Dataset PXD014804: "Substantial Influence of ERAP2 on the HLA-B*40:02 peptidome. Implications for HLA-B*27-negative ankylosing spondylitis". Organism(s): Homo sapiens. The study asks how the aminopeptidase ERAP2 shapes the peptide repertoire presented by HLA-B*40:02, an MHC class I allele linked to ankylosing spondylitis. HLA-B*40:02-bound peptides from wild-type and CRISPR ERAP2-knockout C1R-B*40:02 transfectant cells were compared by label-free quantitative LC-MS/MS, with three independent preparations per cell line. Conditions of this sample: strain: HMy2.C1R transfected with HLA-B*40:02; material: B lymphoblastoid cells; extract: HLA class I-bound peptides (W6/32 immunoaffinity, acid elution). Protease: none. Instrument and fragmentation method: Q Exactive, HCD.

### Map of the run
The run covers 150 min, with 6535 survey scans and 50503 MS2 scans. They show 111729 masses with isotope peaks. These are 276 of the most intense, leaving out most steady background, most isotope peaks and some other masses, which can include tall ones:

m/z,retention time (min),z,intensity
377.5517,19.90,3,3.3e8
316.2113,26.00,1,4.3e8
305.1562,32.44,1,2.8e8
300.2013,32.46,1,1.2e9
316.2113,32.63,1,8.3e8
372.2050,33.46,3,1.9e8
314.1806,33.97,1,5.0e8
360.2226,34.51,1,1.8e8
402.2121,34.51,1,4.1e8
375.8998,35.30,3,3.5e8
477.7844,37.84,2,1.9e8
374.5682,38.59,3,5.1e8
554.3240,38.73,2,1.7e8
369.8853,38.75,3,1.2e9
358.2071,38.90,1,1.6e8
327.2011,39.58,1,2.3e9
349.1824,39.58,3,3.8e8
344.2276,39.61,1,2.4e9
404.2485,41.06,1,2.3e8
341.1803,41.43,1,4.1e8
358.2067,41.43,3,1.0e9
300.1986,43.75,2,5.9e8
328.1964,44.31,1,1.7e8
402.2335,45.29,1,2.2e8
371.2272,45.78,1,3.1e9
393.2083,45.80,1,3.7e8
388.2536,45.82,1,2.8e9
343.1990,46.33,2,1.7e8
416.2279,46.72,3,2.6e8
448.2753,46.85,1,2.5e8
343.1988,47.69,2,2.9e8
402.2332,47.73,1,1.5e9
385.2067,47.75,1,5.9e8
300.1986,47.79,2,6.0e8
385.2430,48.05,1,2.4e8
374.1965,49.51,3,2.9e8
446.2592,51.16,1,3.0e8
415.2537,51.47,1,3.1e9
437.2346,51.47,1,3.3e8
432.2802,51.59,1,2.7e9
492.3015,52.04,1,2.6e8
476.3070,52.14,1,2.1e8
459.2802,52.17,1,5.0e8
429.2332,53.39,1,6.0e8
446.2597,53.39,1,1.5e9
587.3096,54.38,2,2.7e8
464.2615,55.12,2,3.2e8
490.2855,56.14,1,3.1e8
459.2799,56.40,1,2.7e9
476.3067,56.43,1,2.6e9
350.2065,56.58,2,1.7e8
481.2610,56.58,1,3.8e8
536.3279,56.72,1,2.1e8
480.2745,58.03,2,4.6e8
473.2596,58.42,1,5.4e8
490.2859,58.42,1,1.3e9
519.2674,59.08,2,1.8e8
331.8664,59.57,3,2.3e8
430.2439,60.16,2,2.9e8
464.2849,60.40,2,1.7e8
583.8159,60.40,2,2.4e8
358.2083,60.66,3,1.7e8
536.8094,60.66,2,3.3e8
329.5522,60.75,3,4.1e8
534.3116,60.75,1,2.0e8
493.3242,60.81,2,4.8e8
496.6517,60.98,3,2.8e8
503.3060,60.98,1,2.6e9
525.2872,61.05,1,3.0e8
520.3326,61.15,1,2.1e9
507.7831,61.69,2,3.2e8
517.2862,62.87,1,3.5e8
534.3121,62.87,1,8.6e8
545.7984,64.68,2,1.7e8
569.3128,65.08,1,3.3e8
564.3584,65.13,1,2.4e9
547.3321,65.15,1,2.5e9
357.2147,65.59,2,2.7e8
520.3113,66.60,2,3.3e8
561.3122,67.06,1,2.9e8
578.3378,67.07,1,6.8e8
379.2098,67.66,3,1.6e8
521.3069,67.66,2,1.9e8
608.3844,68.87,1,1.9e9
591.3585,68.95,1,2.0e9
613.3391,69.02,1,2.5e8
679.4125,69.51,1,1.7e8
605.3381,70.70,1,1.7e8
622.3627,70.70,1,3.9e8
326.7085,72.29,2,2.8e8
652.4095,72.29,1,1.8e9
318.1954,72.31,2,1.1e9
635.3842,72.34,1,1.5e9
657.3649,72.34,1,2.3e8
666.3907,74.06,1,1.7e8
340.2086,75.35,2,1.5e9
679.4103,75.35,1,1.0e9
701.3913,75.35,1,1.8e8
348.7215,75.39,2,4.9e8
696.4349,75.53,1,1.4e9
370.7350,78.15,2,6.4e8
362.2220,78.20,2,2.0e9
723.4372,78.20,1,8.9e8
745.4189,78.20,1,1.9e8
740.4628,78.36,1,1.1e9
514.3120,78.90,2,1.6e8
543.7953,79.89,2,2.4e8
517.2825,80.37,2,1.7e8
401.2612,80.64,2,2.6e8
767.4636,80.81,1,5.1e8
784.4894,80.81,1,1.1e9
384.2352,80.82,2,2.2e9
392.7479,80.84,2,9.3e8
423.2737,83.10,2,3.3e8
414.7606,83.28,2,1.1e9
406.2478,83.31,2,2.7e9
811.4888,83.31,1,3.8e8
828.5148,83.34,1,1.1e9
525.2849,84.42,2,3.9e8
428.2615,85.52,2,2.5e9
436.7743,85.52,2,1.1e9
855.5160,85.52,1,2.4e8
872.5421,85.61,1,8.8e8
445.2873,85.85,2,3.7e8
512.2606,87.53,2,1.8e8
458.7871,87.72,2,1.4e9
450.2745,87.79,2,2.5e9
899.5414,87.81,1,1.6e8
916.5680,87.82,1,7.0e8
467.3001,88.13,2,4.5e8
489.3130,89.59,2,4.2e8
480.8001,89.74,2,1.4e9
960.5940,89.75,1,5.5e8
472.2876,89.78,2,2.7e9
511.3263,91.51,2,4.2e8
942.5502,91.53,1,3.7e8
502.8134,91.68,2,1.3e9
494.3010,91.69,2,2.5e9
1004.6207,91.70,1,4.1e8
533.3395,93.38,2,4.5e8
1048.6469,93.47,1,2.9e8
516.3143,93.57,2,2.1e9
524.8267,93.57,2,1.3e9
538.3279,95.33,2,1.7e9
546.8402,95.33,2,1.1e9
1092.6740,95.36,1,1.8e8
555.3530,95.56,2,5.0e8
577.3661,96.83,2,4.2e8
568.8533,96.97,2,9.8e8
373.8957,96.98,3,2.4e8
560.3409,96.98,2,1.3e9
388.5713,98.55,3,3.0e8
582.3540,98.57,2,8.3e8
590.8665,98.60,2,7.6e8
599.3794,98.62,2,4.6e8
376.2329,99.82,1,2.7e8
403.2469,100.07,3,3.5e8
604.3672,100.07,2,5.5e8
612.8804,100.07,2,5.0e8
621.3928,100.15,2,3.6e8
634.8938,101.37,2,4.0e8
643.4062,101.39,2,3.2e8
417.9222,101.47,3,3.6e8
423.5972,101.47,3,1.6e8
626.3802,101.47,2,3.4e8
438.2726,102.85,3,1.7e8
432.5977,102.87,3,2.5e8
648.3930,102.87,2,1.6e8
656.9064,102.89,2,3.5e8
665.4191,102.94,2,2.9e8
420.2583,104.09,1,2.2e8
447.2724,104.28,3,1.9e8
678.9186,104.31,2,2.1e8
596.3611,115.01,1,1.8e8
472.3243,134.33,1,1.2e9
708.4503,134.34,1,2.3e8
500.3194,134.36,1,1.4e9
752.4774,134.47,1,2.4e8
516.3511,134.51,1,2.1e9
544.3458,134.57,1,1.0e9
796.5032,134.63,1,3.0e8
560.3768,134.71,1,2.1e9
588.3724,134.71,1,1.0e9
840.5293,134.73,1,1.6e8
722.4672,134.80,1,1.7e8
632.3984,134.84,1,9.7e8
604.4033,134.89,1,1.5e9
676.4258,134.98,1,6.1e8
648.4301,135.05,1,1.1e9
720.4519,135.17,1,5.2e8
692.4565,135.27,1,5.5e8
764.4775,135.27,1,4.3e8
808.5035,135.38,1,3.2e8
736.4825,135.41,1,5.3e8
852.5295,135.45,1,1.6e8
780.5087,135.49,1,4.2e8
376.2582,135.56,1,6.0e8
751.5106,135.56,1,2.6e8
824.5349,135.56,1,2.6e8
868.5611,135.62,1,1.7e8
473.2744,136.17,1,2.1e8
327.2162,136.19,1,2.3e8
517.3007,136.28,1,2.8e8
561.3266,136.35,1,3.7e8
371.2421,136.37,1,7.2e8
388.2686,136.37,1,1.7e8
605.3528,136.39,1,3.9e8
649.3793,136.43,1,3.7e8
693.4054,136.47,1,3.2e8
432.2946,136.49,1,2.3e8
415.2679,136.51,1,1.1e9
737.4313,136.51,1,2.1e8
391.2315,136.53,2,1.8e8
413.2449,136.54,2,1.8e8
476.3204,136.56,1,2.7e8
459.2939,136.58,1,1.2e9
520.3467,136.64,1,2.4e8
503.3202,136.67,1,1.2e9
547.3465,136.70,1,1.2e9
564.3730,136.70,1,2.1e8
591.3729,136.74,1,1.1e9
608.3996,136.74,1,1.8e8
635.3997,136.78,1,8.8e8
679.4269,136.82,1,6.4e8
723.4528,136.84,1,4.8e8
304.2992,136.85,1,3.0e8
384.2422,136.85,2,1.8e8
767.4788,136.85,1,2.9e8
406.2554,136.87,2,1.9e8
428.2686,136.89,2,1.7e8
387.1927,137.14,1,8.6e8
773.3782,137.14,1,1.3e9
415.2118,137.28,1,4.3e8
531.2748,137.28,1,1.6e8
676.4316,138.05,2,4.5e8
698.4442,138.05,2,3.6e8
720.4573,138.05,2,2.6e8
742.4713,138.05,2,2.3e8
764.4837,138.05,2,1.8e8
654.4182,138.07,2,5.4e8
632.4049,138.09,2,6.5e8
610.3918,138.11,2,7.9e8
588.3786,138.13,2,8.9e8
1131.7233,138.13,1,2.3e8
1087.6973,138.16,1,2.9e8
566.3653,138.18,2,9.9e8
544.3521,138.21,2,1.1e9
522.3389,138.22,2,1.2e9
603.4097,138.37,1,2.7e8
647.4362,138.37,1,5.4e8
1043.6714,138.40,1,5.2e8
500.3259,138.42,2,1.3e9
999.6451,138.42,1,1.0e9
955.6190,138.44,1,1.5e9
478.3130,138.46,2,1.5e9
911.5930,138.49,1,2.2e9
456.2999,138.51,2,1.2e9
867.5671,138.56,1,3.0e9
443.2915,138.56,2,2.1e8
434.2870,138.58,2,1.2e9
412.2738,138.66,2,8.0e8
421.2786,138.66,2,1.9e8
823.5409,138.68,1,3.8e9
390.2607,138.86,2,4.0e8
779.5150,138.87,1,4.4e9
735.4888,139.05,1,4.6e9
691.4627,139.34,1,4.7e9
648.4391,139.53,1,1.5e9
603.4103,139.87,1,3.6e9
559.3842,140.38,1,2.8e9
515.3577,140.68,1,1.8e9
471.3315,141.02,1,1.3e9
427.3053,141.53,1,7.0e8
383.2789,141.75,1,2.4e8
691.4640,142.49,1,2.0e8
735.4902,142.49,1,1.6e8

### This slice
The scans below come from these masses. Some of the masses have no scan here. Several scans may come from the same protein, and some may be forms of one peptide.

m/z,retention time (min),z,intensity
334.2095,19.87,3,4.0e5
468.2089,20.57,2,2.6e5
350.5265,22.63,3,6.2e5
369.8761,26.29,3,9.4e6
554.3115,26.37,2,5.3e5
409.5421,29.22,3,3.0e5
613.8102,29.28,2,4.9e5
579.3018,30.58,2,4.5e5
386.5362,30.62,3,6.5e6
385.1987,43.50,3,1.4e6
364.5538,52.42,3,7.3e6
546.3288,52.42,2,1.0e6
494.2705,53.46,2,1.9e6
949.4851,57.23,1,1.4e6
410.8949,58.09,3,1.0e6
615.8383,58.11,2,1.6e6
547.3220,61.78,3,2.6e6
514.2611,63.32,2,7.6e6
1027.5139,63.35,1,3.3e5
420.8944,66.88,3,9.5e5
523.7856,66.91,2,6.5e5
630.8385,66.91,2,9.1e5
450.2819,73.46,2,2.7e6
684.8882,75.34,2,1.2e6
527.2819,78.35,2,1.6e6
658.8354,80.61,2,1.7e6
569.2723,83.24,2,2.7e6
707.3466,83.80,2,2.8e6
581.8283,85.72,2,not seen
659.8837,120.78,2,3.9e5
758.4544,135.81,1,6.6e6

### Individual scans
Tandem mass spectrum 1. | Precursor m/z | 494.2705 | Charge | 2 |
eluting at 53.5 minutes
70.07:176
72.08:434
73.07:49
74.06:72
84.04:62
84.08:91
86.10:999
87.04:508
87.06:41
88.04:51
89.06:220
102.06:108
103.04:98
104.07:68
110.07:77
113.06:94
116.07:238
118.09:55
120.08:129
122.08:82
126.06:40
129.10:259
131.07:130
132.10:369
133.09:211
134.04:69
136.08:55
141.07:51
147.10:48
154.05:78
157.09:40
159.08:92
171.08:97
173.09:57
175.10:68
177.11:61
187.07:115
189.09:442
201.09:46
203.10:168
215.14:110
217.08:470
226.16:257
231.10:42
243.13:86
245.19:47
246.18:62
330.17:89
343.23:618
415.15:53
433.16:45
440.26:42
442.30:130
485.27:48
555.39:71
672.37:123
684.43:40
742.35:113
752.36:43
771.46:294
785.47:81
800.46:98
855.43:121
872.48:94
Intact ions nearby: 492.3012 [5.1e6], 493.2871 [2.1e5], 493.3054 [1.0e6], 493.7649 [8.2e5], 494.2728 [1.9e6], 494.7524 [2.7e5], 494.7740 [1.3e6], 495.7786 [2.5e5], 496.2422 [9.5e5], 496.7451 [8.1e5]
Plausible peptides:
  SESEIVPKV (prob. 0.99)
Ions assigned: 118.09 -> y1; 246.18 -> y2; 343.23 -> y3; 442.30 -> y4; 555.39 -> y5; 684.43 -> y6; 771.46 -> y7; 217.08 -> b2; 433.16 -> b4; 415.15 -> b4-18; 189.09 -> a2; 485.27 -> precursor-18^2; 215.14 -> internal EI-28; 226.16 -> internal PK; 243.13 -> internal EI; 330.17 -> internal SEI; 70.07 -> imm P; 72.08 -> imm V; 84.04 -> imm E-18; 84.08 -> imm K-17; 86.10 -> imm L/I; 102.06 -> imm E

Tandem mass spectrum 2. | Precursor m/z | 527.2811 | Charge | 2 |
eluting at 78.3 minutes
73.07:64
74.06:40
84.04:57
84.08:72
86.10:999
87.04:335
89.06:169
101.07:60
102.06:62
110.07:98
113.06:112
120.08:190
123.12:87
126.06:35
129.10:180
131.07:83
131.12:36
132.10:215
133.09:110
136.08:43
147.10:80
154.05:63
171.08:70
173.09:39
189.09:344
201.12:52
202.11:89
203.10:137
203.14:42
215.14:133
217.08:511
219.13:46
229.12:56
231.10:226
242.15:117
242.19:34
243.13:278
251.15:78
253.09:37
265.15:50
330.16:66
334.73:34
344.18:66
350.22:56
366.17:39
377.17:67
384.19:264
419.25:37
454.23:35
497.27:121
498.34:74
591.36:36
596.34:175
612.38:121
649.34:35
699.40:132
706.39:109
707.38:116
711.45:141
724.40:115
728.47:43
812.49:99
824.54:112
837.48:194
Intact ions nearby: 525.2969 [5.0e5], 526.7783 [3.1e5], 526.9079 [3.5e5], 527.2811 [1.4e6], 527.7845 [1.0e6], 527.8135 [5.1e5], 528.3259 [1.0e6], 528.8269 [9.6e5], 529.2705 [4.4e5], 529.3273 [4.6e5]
Plausible peptides:
  SELQVLHDI (prob. 0.99)
Ions assigned: 132.10 -> y1; 384.19 -> y3; 497.27 -> y4; 596.34 -> y5; 724.40 -> y6; 837.48 -> y7; 419.25 -> y7^2; 217.08 -> b2; 330.16 -> b3; 229.12 -> y2-18; 366.17 -> y3-18; 706.39 -> y6-18; 707.38 -> y6-17; 189.09 -> a2; 215.14 -> internal EL-28; 242.15 -> internal LQ; 243.13 -> internal EL; 251.15 -> internal LH; 253.09 -> internal HD; 350.22 -> internal VLH; 84.04 -> imm E-18; 86.10 -> imm L/I; 101.07 -> imm Q; 102.06 -> imm E; 110.07 -> imm H

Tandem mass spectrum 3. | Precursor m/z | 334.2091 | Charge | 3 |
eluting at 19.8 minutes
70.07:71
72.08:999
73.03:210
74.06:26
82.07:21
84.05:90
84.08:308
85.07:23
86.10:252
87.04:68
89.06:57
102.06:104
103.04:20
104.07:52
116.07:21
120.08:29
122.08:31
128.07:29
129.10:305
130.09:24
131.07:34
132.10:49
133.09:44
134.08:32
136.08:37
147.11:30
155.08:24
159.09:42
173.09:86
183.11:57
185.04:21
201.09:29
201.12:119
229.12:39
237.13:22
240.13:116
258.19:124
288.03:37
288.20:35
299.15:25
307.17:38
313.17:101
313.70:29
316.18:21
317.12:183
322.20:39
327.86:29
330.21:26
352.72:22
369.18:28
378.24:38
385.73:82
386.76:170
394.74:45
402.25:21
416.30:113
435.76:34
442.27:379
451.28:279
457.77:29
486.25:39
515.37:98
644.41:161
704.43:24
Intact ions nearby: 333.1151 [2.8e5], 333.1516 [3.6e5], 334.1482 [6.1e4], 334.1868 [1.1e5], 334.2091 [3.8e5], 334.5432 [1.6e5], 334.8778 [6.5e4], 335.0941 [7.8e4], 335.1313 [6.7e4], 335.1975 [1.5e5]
Plausible peptides:
  VEKEVKRL (prob. 0.99)
Ions assigned: 132.10 -> y1; 288.20 -> y2; 416.30 -> y3; 515.37 -> y4; 258.19 -> y4^2; 644.41 -> y5; 386.76 -> y6^2; 451.28 -> y7^2; 229.12 -> b2; 486.25 -> b4; 313.70 -> y5-18^2; 378.24 -> y6-17^2; 442.27 -> y7-18^2; 201.12 -> a2; 72.08 -> imm V; 84.05 -> imm E-18; 84.08 -> imm K-17; 86.10 -> imm L/I; 102.06 -> imm E

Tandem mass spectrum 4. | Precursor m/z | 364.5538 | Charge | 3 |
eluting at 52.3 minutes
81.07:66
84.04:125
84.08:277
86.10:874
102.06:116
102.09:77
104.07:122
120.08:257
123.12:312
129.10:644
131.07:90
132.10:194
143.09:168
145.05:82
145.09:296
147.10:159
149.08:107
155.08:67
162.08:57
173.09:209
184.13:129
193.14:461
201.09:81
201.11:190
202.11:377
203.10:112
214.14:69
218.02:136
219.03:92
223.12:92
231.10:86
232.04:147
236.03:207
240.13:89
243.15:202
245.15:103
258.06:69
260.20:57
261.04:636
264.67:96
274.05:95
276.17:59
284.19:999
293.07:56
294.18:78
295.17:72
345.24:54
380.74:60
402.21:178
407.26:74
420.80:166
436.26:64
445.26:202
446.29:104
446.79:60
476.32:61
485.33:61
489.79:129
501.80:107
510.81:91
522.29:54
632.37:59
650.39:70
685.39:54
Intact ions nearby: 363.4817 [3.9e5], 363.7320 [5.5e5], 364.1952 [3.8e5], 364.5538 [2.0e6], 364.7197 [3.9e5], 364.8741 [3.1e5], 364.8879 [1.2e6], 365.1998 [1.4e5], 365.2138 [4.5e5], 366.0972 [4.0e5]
Plausible peptides:
  AEKLKDFKI (prob. 0.99)
Ions assigned: 132.10 -> y1; 260.20 -> y2; 407.26 -> y3; 522.29 -> y4; 650.39 -> y5; 446.29 -> y7^2; 510.81 -> y8^2; 201.09 -> b2; 685.39 -> b6; 632.37 -> y5-18; 501.80 -> y8-18^2; 173.09 -> a2; 84.04 -> imm E-18; 84.08 -> imm K-17; 86.10 -> imm L/I; 102.06 -> imm E; 120.08 -> imm F

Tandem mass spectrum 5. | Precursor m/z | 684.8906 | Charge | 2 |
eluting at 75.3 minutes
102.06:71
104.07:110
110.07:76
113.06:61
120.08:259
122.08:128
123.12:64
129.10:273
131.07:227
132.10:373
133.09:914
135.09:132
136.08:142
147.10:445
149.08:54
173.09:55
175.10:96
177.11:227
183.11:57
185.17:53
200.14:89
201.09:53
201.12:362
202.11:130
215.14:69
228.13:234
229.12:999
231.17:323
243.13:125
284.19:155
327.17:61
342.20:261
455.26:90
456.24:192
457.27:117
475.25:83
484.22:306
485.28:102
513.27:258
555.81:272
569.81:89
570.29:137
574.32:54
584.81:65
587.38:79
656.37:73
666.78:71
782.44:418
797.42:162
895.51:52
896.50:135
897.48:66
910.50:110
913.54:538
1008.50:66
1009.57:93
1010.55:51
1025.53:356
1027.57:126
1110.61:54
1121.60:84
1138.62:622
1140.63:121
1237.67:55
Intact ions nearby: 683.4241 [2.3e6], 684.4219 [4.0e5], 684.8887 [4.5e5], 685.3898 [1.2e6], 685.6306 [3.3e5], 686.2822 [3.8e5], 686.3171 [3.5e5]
Plausible peptides:
  VELNPTQKDLVL (prob. 0.99)
Ions assigned: 132.10 -> y1; 231.17 -> y2; 587.38 -> y5; 913.54 -> y8; 457.27 -> y8^2; 1027.57 -> y9; 229.12 -> b2; 342.20 -> b3; 456.24 -> b4; 910.50 -> b8; 1025.53 -> b9; 513.27 -> b9^2; 1138.62 -> b10; 569.81 -> b10^2; 1237.67 -> b11; 895.51 -> y8-18; 896.50 -> y8-17; 1009.57 -> y9-18; 1010.55 -> y9-17; 1008.50 -> b9-17; 201.12 -> a2; 1110.61 -> a10; 200.14 -> internal LN-28; 215.14 -> internal EL-28; 228.13 -> internal LN; 243.13 -> internal EL; 327.17 -> internal PTQ; 455.26 -> internal PTQK; 102.06 -> imm E

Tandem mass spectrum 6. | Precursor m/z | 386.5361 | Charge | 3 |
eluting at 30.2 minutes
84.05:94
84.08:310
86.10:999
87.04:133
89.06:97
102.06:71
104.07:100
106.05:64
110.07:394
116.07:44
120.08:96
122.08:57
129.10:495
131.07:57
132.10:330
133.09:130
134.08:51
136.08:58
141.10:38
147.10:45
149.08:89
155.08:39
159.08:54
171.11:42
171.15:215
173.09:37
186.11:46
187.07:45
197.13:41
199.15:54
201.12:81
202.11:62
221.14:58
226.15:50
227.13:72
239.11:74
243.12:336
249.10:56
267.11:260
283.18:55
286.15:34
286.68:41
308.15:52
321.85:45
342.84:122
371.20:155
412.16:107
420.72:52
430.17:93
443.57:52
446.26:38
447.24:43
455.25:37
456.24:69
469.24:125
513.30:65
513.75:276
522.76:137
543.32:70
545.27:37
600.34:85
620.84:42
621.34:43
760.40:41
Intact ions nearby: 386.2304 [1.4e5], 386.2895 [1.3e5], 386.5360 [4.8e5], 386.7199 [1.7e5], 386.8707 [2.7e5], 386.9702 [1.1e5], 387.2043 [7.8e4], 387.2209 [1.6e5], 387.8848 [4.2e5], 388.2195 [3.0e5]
Plausible peptides:
  HEYKGPKADL (prob. 0.99)
Ions assigned: 132.10 -> y1; 446.26 -> y4; 543.32 -> y5; 600.34 -> y6; 267.11 -> b2; 430.17 -> b3; 308.15 -> b5^2; 420.72 -> b7^2; 456.24 -> b8^2; 513.75 -> b9^2; 249.10 -> b2-18; 412.16 -> b3-18; 447.24 -> b8-18^2; 239.11 -> a2; 155.08 -> internal GP; 159.08 -> internal AD-28; 187.07 -> internal AD; 226.15 -> internal PK; 283.18 -> internal KGP; 84.05 -> imm E-18; 84.08 -> imm K-17; 86.10 -> imm L/I; 102.06 -> imm E; 110.07 -> imm H; 136.08 -> imm Y

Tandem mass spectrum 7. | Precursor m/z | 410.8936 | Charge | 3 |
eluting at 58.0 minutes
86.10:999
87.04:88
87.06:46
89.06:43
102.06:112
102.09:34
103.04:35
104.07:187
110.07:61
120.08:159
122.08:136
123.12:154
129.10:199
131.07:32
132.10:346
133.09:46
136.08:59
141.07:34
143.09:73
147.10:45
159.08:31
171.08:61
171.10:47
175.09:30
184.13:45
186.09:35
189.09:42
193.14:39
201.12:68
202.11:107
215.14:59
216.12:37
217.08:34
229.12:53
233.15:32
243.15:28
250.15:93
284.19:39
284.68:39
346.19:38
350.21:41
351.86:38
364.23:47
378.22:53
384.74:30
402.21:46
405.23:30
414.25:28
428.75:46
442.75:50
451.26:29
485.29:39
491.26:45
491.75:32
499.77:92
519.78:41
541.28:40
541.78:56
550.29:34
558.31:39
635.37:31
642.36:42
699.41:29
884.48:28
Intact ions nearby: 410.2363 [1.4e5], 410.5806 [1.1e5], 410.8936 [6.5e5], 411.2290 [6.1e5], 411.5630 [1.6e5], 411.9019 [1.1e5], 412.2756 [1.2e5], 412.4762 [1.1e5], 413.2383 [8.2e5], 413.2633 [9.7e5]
Plausible peptides:
  REKIDLENTL (prob. 0.99)
Ions assigned: 132.10 -> y1; 233.15 -> y2; 414.25 -> b3; 642.36 -> b5; 378.22 -> b6^2; 884.48 -> b7; 442.75 -> b7^2; 499.77 -> b8^2; 550.29 -> b9^2; 215.14 -> y2-18; 491.26 -> b8-17^2; 541.28 -> b9-18^2; 541.78 -> b9-17^2; 201.12 -> internal ID-28; 229.12 -> internal ID; 86.10 -> imm L/I; 87.06 -> imm N; 102.06 -> imm E

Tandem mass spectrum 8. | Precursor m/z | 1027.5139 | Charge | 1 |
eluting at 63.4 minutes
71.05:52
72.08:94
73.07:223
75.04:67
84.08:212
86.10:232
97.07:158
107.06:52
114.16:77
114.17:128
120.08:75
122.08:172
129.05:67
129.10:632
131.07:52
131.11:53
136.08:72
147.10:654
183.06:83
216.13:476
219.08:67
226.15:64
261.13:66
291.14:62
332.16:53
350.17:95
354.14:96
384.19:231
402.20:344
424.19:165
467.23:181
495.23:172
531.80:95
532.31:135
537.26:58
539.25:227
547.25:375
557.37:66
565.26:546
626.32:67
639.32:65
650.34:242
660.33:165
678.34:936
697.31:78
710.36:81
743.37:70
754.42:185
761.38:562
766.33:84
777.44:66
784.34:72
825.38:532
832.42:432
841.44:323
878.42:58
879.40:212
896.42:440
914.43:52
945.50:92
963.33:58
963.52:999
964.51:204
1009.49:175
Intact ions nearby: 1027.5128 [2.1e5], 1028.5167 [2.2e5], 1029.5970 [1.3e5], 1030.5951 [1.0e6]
Plausible peptides:
  GESKYLM[Oxidation]AL (prob. 0.99)
Ions assigned: 350.17 -> y3; 626.32 -> y5; 754.42 -> y6; 841.44 -> y7; 402.20 -> b4; 565.26 -> b5; 678.34 -> b6; 825.38 -> b7; 896.42 -> b8; 332.16 -> y3-18; 384.19 -> b4-18; 547.25 -> b5-18; 660.33 -> b6-18; 761.38 -> b7-64; 832.42 -> b8-64; 878.42 -> b8-18; 879.40 -> b8-17; 537.26 -> a5; 963.52 -> precursor-64; 1009.49 -> precursor-18; 424.19 -> internal YLM[Oxidation]; 495.23 -> internal YLM[Oxidation]A; 84.08 -> imm K-17; 86.10 -> imm L/I; 136.08 -> imm Y

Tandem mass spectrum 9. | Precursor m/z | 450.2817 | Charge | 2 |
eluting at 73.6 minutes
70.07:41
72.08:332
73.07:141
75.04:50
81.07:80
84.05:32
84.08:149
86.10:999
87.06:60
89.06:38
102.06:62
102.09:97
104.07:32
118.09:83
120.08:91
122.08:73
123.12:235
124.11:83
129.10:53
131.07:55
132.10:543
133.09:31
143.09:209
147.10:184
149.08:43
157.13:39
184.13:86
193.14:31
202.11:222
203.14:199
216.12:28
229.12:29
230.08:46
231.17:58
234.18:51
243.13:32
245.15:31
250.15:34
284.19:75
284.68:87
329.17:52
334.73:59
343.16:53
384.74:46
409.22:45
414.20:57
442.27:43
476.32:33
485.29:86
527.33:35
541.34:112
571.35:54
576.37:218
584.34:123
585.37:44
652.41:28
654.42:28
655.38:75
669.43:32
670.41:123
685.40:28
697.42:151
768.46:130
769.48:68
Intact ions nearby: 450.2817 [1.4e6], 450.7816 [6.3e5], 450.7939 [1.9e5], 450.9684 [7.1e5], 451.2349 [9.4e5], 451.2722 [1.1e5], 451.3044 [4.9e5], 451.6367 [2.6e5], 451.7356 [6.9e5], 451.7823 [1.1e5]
Plausible peptides:
  KELGVGIAL (prob. 0.70)
  anything else (prob. 0.30)
Ions assigned: 132.10 -> y1; 203.14 -> y2; 584.34 -> b6; 697.42 -> b7; 768.46 -> b8; 384.74 -> b8^2; 669.43 -> a7; 72.08 -> imm V; 84.05 -> imm E-18; 84.08 -> imm K-17; 86.10 -> imm L/I; 102.06 -> imm E

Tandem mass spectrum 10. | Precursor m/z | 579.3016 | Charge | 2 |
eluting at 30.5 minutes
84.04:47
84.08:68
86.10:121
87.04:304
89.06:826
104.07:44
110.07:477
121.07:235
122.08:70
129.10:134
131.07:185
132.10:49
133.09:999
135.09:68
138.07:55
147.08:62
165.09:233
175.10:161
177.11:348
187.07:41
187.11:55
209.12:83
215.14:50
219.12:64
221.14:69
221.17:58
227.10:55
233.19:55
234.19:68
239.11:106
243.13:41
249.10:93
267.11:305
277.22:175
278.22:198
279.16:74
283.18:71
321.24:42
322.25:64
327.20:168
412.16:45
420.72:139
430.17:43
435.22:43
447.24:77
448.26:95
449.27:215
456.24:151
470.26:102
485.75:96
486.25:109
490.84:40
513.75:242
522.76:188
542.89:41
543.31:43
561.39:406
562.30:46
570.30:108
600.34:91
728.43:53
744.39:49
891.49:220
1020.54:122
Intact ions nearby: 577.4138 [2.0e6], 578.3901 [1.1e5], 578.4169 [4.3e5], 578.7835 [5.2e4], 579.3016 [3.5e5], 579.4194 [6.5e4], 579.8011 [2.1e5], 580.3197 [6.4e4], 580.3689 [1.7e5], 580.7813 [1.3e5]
The same neutral mass as scan 6, at another charge and at about the same time. The peaks in common include scan 6's b2, b3, b7^2, b8^2, b9^2, y1, y5 and y6.
Plausible peptides:
  HEYKGPKADL (prob. 0.99)
Ions assigned: 132.10 -> y1; 543.31 -> y5; 600.34 -> y6; 728.43 -> y7; 891.49 -> y8; 1020.54 -> y9; 267.11 -> b2; 430.17 -> b3; 420.72 -> b7^2; 456.24 -> b8^2; 513.75 -> b9^2; 249.10 -> b2-18; 412.16 -> b3-18; 447.24 -> b8-18^2; 239.11 -> a2; 570.30 -> precursor-18^2; 283.18 -> internal KGP; 84.04 -> imm E-18; 84.08 -> imm K-17; 86.10 -> imm L/I; 110.07 -> imm H

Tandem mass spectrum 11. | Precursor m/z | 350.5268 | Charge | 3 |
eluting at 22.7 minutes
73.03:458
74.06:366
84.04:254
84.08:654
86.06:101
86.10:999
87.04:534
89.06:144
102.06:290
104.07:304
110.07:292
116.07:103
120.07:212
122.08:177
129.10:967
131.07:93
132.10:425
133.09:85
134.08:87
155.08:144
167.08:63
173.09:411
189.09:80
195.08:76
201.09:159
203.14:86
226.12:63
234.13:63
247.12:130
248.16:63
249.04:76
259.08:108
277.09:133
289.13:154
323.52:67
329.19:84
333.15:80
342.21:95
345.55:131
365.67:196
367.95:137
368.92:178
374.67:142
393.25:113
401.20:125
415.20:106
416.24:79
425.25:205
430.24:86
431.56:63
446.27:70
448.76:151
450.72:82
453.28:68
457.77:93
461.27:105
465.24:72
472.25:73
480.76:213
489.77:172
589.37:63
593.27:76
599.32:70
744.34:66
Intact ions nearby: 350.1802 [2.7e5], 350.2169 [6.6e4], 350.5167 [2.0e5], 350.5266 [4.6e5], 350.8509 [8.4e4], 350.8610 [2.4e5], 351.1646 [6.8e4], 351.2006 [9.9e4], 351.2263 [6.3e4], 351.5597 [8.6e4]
Plausible peptides:
  AEM[Oxidation]LKVNKT (prob. 0.99)
Ions assigned: 120.07 -> y1; 248.16 -> y2; 461.27 -> y4; 589.37 -> y5; 425.25 -> y7^2; 489.77 -> y8^2; 201.09 -> b2; 102.06 -> y1-18; 116.07 -> y2-17^2; 393.25 -> y7-64^2; 416.24 -> y7-18^2; 457.77 -> y8-64^2; 480.76 -> y8-18^2; 173.09 -> a2; 342.21 -> internal KVN; 74.06 -> imm T; 84.04 -> imm E-18; 84.08 -> imm K-17; 86.10 -> imm L/I

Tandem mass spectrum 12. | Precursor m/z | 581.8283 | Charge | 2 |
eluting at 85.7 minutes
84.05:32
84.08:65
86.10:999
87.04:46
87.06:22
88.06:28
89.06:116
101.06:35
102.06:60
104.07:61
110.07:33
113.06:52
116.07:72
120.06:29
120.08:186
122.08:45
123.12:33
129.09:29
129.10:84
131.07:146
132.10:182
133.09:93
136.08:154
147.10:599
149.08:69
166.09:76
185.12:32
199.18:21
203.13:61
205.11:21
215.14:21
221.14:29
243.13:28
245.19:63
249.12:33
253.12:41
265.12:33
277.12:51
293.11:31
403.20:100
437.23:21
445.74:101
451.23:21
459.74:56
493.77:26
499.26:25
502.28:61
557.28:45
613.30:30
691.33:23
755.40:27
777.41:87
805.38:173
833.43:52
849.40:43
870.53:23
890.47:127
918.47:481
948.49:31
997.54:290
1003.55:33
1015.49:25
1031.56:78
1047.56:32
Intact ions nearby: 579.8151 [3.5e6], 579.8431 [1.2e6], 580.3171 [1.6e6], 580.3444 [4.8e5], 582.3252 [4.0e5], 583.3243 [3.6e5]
Plausible peptides:
  YEERINLIL (prob. 0.95)
Ions assigned: 132.10 -> y1; 245.19 -> y2; 870.53 -> y7; 293.11 -> b2; 691.33 -> b5; 805.38 -> b6; 403.20 -> b6^2; 918.47 -> b7; 459.74 -> b7^2; 1031.56 -> b8; 451.23 -> b7-17^2; 265.12 -> a2; 890.47 -> a7; 1003.55 -> a8; 84.05 -> imm E-18; 86.10 -> imm L/I; 87.06 -> imm N; 102.06 -> imm E; 136.08 -> imm Y

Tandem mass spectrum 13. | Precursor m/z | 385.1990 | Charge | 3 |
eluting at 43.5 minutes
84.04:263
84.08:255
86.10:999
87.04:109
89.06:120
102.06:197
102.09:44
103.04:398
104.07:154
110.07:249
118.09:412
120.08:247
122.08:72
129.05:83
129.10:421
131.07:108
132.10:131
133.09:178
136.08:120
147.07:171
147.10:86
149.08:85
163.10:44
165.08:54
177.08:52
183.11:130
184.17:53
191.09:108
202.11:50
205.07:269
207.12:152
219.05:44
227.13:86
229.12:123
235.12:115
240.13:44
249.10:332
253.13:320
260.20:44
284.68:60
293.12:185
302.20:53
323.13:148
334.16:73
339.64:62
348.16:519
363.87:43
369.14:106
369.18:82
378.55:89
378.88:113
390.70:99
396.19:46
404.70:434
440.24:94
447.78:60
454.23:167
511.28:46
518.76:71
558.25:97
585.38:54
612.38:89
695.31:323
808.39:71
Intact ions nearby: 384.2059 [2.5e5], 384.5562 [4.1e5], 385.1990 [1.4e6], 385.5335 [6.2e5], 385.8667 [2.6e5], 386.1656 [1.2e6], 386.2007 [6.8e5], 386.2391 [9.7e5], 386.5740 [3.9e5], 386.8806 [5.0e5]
Plausible peptides:
  KENDAHLVEV (prob. 0.99)
Ions assigned: 118.09 -> y1; 558.25 -> b5; 695.31 -> b6; 348.16 -> b6^2; 808.39 -> b7; 404.70 -> b7^2; 454.23 -> b8^2; 518.76 -> b9^2; 229.12 -> y2-18; 240.13 -> b2-18; 339.64 -> b6-17^2; 396.19 -> b7-17^2; 84.04 -> imm E-18; 84.08 -> imm K-17; 86.10 -> imm L/I; 102.06 -> imm E; 110.07 -> imm H

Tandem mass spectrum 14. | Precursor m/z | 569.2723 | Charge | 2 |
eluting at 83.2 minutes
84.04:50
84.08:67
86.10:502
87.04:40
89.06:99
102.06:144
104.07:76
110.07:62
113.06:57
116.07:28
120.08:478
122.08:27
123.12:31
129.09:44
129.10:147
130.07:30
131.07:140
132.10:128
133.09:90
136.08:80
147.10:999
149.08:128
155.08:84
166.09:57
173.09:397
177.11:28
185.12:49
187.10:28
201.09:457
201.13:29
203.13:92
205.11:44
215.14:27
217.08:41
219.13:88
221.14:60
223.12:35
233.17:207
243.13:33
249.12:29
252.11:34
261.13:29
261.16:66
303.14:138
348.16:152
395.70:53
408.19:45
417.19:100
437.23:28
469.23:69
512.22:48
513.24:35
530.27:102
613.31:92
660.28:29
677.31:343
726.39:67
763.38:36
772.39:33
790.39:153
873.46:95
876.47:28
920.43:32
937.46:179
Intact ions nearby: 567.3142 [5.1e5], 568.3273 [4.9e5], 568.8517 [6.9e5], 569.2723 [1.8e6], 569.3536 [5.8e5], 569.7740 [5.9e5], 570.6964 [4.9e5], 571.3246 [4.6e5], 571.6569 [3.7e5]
Plausible peptides:
  AEFIM[Oxidation]LNHF (prob. 0.99)
Ions assigned: 166.09 -> y1; 303.14 -> y2; 417.19 -> y3; 530.27 -> y4; 677.31 -> y5; 790.39 -> y6; 395.70 -> y6^2; 937.46 -> y7; 469.23 -> y7^2; 201.09 -> b2; 348.16 -> b3; 513.24 -> y4-17; 613.31 -> y5-64; 660.28 -> y5-17; 726.39 -> y6-64; 873.46 -> y7-64; 920.43 -> y7-17; 437.23 -> y7-64^2; 173.09 -> a2; 233.17 -> internal FI-28; 252.11 -> internal NH; 261.13 -> internal IM[Oxidation]; 261.16 -> internal FI; 408.19 -> internal FIM[Oxidation]; 84.04 -> imm E-18; 86.10 -> imm L/I; 102.06 -> imm E; 110.07 -> imm H; 120.08 -> imm F

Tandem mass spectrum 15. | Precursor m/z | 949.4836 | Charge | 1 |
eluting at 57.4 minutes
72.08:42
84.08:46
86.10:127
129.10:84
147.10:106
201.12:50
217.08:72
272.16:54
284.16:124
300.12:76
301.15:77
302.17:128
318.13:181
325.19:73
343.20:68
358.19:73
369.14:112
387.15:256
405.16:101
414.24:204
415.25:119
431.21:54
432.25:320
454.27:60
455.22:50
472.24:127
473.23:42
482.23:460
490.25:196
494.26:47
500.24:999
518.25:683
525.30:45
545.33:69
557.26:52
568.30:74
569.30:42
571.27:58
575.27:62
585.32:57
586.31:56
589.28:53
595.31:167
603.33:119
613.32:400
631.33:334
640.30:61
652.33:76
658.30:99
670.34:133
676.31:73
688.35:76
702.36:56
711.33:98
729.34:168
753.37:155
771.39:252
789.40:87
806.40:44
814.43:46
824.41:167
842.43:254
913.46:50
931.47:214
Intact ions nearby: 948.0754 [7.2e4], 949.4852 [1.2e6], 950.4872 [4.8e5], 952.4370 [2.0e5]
Plausible peptides:
  SETSLIGTAA (prob. 0.99)
Ions assigned: 432.25 -> y5; 545.33 -> y6; 217.08 -> b2; 318.13 -> b3; 405.16 -> b4; 518.25 -> b5; 631.33 -> b6; 688.35 -> b7; 789.40 -> b8; 301.15 -> y4-18; 414.24 -> y5-18; 500.24 -> b5-18; 613.32 -> b6-18; 670.34 -> b7-18; 771.39 -> b8-18; 842.43 -> b9-18; 490.25 -> a5; 603.33 -> a6; 931.47 -> precursor-18; 201.12 -> internal SL; 272.16 -> internal IGT; 284.16 -> internal TSL-18; 302.17 -> internal TSL; 343.20 -> internal IGTA; 415.25 -> internal TSLI; 431.21 -> internal ETSL; 86.10 -> imm L/I

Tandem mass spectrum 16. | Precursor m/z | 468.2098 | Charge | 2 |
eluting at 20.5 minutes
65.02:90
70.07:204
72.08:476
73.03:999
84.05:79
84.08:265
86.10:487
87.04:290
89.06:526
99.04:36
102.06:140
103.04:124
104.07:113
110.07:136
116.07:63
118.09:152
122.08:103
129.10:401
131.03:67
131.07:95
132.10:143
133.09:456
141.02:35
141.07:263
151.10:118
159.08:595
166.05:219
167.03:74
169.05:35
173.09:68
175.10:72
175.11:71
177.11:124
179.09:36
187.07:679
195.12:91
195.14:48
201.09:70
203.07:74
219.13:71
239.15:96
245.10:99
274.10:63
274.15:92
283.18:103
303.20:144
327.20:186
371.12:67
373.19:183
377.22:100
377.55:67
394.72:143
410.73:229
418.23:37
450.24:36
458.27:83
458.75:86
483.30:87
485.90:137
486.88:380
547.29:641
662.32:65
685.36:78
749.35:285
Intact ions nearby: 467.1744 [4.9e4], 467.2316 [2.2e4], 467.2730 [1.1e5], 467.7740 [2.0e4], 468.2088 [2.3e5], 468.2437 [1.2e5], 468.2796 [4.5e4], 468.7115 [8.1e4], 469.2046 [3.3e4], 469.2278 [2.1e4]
Plausible peptides:
  GESDPM[Oxidation]KGV (prob. 0.99)
Ions assigned: 118.09 -> y1; 175.11 -> y2; 303.20 -> y3; 450.24 -> y4; 547.29 -> y5; 274.15 -> y5^2; 662.32 -> y6; 749.35 -> y7; 187.07 -> b2; 274.10 -> b3; 483.30 -> y5-64; 685.36 -> y7-64; 371.12 -> b4-18; 159.08 -> a2; 373.19 -> internal PM[Oxidation]K; 70.07 -> imm P; 72.08 -> imm V; 84.05 -> imm E-18; 84.08 -> imm K-17; 102.06 -> imm E

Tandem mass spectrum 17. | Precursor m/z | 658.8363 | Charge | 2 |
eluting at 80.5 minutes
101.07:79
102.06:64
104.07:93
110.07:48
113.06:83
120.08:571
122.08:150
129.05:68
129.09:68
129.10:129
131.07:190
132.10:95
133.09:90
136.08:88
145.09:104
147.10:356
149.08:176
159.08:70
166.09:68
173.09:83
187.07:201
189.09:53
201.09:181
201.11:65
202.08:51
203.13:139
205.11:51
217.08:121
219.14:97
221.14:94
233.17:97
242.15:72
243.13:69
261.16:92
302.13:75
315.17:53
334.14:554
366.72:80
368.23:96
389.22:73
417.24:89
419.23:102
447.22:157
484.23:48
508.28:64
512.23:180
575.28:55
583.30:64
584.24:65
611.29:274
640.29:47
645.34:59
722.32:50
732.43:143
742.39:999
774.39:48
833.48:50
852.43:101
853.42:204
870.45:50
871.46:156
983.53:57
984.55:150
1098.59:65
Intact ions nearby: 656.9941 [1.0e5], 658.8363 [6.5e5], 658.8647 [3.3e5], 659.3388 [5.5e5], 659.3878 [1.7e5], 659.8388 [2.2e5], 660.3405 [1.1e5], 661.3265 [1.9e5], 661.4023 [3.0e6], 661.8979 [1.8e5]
Plausible peptides:
  GEFLQPGGYHVL (prob. 0.99)
Ions assigned: 132.10 -> y1; 368.23 -> y3; 645.34 -> y6; 742.39 -> y7; 870.45 -> y8; 983.53 -> y9; 187.07 -> b2; 334.14 -> b3; 447.22 -> b4; 575.28 -> b5; 853.42 -> y8-17; 159.08 -> a2; 419.23 -> a4; 389.22 -> internal FLQ; 512.23 -> internal PGGYH; 611.29 -> internal PGGYHV; 101.07 -> imm Q; 102.06 -> imm E; 110.07 -> imm H; 120.08 -> imm F; 136.08 -> imm Y

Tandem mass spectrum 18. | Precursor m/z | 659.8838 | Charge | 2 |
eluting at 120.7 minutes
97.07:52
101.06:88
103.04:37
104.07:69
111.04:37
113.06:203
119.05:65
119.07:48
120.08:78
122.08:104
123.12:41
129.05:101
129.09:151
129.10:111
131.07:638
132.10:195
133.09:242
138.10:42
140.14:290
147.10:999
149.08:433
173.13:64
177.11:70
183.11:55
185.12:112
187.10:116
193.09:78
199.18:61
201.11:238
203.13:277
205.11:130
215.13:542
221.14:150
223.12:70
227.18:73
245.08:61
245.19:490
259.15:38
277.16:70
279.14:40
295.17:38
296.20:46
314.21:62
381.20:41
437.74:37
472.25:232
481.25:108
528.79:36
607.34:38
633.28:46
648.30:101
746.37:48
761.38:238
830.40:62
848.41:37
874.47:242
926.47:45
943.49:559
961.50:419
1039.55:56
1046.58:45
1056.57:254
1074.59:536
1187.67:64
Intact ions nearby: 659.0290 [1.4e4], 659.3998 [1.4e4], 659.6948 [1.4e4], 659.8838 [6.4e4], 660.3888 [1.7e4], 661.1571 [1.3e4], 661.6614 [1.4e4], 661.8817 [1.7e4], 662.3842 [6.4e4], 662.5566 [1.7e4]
Plausible peptides:
  KDFEQLISIIL (prob. 0.95)
Ions assigned: 132.10 -> y1; 245.19 -> y2; 648.30 -> b5; 761.38 -> b6; 381.20 -> b6^2; 874.47 -> b7; 437.74 -> b7^2; 961.50 -> b8; 481.25 -> b8^2; 1074.59 -> b9; 1187.67 -> b10; 227.18 -> y2-18; 943.49 -> b8-18; 472.25 -> b8-18^2; 1056.57 -> b9-18; 528.79 -> b9-18^2; 296.20 -> internal LIS-18; 314.21 -> internal LIS; 120.08 -> imm F

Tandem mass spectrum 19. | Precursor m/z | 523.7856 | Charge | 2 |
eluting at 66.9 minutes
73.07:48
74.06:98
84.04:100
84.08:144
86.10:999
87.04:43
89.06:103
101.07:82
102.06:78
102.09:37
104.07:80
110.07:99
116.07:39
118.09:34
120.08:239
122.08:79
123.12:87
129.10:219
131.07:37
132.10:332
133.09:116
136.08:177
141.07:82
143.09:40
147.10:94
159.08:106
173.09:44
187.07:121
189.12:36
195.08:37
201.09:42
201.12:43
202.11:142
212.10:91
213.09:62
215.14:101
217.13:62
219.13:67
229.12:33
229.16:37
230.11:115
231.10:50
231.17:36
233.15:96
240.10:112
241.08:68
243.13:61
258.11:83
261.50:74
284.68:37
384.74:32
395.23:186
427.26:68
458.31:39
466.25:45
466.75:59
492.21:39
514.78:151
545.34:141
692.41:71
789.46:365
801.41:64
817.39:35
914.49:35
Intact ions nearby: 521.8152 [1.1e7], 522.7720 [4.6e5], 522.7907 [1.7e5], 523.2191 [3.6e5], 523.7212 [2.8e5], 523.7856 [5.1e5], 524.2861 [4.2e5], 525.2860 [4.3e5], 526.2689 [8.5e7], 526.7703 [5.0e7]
Plausible peptides:
  QEPFSARVL (prob. 0.99)
Ions assigned: 132.10 -> y1; 231.17 -> y2; 458.31 -> y4; 545.34 -> y5; 692.41 -> y6; 789.46 -> y7; 395.23 -> y7^2; 258.11 -> b2; 240.10 -> b2-18; 241.08 -> b2-17; 101.07 -> a1; 230.11 -> a2; 514.78 -> precursor-18^2; 141.07 -> internal SA-18; 159.08 -> internal SA; 84.04 -> imm E-18; 86.10 -> imm L/I; 102.06 -> imm E; 120.08 -> imm F

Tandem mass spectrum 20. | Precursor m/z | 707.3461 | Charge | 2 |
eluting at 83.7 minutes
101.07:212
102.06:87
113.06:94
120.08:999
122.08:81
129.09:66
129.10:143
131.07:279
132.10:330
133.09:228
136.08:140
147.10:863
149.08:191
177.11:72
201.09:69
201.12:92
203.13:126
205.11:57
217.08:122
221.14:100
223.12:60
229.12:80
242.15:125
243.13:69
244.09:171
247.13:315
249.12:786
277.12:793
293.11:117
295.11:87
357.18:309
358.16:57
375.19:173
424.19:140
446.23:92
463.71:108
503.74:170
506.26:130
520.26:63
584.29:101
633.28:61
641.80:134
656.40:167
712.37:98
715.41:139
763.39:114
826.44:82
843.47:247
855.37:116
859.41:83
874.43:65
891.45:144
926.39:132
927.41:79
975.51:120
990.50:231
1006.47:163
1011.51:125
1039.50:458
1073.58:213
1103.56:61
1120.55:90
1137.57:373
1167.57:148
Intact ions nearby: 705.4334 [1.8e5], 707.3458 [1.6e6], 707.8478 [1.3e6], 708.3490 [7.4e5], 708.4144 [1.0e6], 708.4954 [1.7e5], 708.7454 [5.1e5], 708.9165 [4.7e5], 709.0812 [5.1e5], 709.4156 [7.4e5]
Plausible peptides:
  FEFM[Oxidation]QRALQDL (prob. 0.99)
Ions assigned: 132.10 -> y1; 247.13 -> y2; 375.19 -> y3; 715.41 -> y6; 843.47 -> y7; 990.50 -> y8; 1137.57 -> y9; 277.12 -> b2; 424.19 -> b3; 463.71 -> b7^2; 1039.50 -> b8; 520.26 -> b8^2; 1167.57 -> b9; 584.29 -> b9^2; 641.80 -> b10^2; 229.12 -> y2-18; 357.18 -> y3-18; 358.16 -> y3-17; 826.44 -> y7-17; 1073.58 -> y9-64; 1120.55 -> y9-17; 975.51 -> b8-64; 1103.56 -> b9-64; 633.28 -> b10-17^2; 249.12 -> a2; 1011.51 -> a8; 242.15 -> internal LQ; 244.09 -> internal QD; 295.11 -> internal FM[Oxidation]; 101.07 -> imm Q; 102.06 -> imm E; 120.08 -> imm F

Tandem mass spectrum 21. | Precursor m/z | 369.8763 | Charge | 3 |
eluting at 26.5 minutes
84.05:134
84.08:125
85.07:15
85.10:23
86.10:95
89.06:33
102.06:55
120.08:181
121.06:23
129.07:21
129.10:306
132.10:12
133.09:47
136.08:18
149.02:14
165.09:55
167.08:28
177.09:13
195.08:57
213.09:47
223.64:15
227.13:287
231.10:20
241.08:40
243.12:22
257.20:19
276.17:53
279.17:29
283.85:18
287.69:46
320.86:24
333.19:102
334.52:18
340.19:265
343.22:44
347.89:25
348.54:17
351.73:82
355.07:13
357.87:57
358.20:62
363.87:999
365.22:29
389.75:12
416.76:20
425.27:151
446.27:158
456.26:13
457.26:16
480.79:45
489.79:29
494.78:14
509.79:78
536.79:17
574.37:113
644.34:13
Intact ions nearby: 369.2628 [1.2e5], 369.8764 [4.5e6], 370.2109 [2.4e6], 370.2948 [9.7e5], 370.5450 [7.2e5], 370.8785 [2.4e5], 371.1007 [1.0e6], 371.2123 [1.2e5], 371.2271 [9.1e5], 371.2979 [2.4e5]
Plausible peptides:
  EEFKKIRSA (prob. 0.99)
Ions assigned: 177.09 -> y2; 333.19 -> y3; 446.27 -> y4; 223.64 -> y4^2; 574.37 -> y5; 287.69 -> y5^2; 351.73 -> y6^2; 425.27 -> y7^2; 283.85 -> y7^3; 489.79 -> y8^2; 509.79 -> b8^2; 279.17 -> y5-17^2; 343.22 -> y6-17^2; 416.76 -> y7-17^2; 480.79 -> y8-18^2; 241.08 -> b2-18; 644.34 -> b5-18; 457.26 -> b7-18^2; 102.06 -> a1; 231.10 -> a2; 363.87 -> precursor-18^3; 257.20 -> internal KK; 276.17 -> internal FK; 84.05 -> imm E-18; 84.08 -> imm K-17; 86.10 -> imm L/I; 120.08 -> imm F

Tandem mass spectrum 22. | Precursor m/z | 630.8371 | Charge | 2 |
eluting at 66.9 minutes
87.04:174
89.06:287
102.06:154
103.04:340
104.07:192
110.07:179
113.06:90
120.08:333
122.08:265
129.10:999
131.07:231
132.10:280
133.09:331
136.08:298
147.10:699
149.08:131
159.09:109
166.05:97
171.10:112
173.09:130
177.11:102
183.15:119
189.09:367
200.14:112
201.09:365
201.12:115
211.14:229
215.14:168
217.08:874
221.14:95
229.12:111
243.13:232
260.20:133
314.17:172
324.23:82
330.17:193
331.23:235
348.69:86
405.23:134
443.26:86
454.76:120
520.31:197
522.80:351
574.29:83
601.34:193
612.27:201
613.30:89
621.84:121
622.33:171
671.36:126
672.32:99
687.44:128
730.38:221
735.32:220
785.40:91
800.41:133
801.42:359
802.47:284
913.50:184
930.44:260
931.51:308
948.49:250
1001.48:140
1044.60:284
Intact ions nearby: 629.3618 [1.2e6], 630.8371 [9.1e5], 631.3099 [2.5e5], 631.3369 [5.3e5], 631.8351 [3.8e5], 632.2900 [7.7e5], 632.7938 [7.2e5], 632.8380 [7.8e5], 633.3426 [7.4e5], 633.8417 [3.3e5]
Plausible peptides:
  SELEDLKDAKL (prob. 0.99)
Ions assigned: 132.10 -> y1; 260.20 -> y2; 331.23 -> y3; 687.44 -> y6; 802.47 -> y7; 931.51 -> y8; 1044.60 -> y9; 522.80 -> y9^2; 217.08 -> b2; 330.17 -> b3; 930.44 -> b8; 1001.48 -> b9; 913.50 -> y8-18; 189.09 -> a2; 621.84 -> precursor-18^2; 622.33 -> precursor-17^2; 443.26 -> internal KDAK; 102.06 -> imm E

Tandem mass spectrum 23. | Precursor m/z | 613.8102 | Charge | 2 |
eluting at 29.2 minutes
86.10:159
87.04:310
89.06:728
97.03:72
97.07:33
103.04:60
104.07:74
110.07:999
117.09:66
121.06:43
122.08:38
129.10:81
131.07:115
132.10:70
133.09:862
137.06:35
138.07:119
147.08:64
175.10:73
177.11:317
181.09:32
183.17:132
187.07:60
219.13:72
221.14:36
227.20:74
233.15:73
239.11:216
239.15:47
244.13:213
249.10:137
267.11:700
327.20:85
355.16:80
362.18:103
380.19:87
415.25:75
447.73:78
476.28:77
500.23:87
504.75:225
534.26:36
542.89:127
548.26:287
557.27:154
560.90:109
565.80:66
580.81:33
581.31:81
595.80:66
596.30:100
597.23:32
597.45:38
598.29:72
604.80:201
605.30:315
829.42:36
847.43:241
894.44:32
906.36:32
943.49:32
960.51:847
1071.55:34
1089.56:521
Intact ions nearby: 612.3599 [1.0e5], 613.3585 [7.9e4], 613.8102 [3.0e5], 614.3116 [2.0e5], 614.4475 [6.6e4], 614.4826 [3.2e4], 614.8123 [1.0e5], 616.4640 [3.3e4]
Plausible peptides:
  HEIQRTENSL (prob. 0.99)
Ions assigned: 132.10 -> y1; 219.13 -> y2; 847.43 -> y7; 960.51 -> y8; 1089.56 -> y9; 267.11 -> b2; 380.19 -> b3; 894.44 -> b7; 447.73 -> b7^2; 504.75 -> b8^2; 548.26 -> b9^2; 829.42 -> y7-18; 943.49 -> y8-17; 1071.55 -> y9-18; 249.10 -> b2-18; 362.18 -> b3-18; 239.11 -> a2; 604.80 -> precursor-18^2; 605.30 -> precursor-17^2; 86.10 -> imm L/I; 110.07 -> imm H

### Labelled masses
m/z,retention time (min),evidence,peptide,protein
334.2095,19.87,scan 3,VEKEVKRL,TAF7
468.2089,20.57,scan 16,GESDPM[Oxidation]KGV,POLR2A
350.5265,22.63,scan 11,AEM[Oxidation]LKVNKT,TMOD3
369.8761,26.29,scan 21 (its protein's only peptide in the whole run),EEFKKIRSA,RGS16 (rests on one peptide)
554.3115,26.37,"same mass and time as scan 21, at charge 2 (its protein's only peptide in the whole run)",EEFKKIRSA,RGS16 (rests on one peptide)
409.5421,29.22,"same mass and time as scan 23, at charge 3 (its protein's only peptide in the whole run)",HEIQRTENSL,KDM2B (rests on one peptide)
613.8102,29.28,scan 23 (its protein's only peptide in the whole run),HEIQRTENSL,KDM2B (rests on one peptide)
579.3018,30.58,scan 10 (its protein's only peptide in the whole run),HEYKGPKADL,SEC62 (rests on one peptide)
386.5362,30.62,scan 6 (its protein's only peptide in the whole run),HEYKGPKADL,SEC62 (rests on one peptide)
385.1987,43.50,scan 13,KENDAHLVEV,TMOD3
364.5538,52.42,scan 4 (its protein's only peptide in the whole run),AEKLKDFKI,API5 (rests on one peptide)
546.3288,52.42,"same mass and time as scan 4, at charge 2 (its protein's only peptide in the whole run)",AEKLKDFKI,API5 (rests on one peptide)
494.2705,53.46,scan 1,SESEIVPKV,HBS1L
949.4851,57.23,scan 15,SETSLIGTAA,SQLE
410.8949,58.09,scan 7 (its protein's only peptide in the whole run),REKIDLENTL,CCDC6 (rests on one peptide)
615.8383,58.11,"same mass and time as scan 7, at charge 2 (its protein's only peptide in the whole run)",REKIDLENTL,CCDC6 (rests on one peptide)
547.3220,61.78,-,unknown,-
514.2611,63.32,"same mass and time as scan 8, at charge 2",GESKYLM[Oxidation]AL,METAP2
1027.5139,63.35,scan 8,GESKYLM[Oxidation]AL,METAP2
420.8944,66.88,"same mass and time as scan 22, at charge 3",SELEDLKDAKL,SMARCAD1
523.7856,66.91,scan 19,QEPFSARVL,SOAT1
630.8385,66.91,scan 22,SELEDLKDAKL,SMARCAD1
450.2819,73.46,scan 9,KELGVGIAL (uncertain),"FABP5, if the peptide is right"
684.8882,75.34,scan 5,VELNPTQKDLVL,RANBP2 (or a close relative)
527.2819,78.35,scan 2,SELQVLHDI,ATP6AP2
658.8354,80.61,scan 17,GEFLQPGGYHVL,SQLE
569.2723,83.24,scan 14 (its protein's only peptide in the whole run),AEFIM[Oxidation]LNHF,ELAC2 (rests on one peptide)
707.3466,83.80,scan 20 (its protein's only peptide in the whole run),FEFM[Oxidation]QRALQDL,NICOL1 (rests on one peptide)
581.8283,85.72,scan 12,YEERINLIL,GNE
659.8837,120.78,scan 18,KDFEQLISIIL,RRN3P2 (or a close relative)
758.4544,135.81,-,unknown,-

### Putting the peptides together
- Scans 11 and 13: 2 peptides of Tropomodulin-3 (TMOD3, Q9NYL9). These scans cover residues 194-203 and 248-256 of its 352 residues.
- Scans 15 and 17: 2 peptides of Squalene monooxygenase (SQLE, Q14534). These scans cover residues 105-114 and 164-175 of its 574 residues.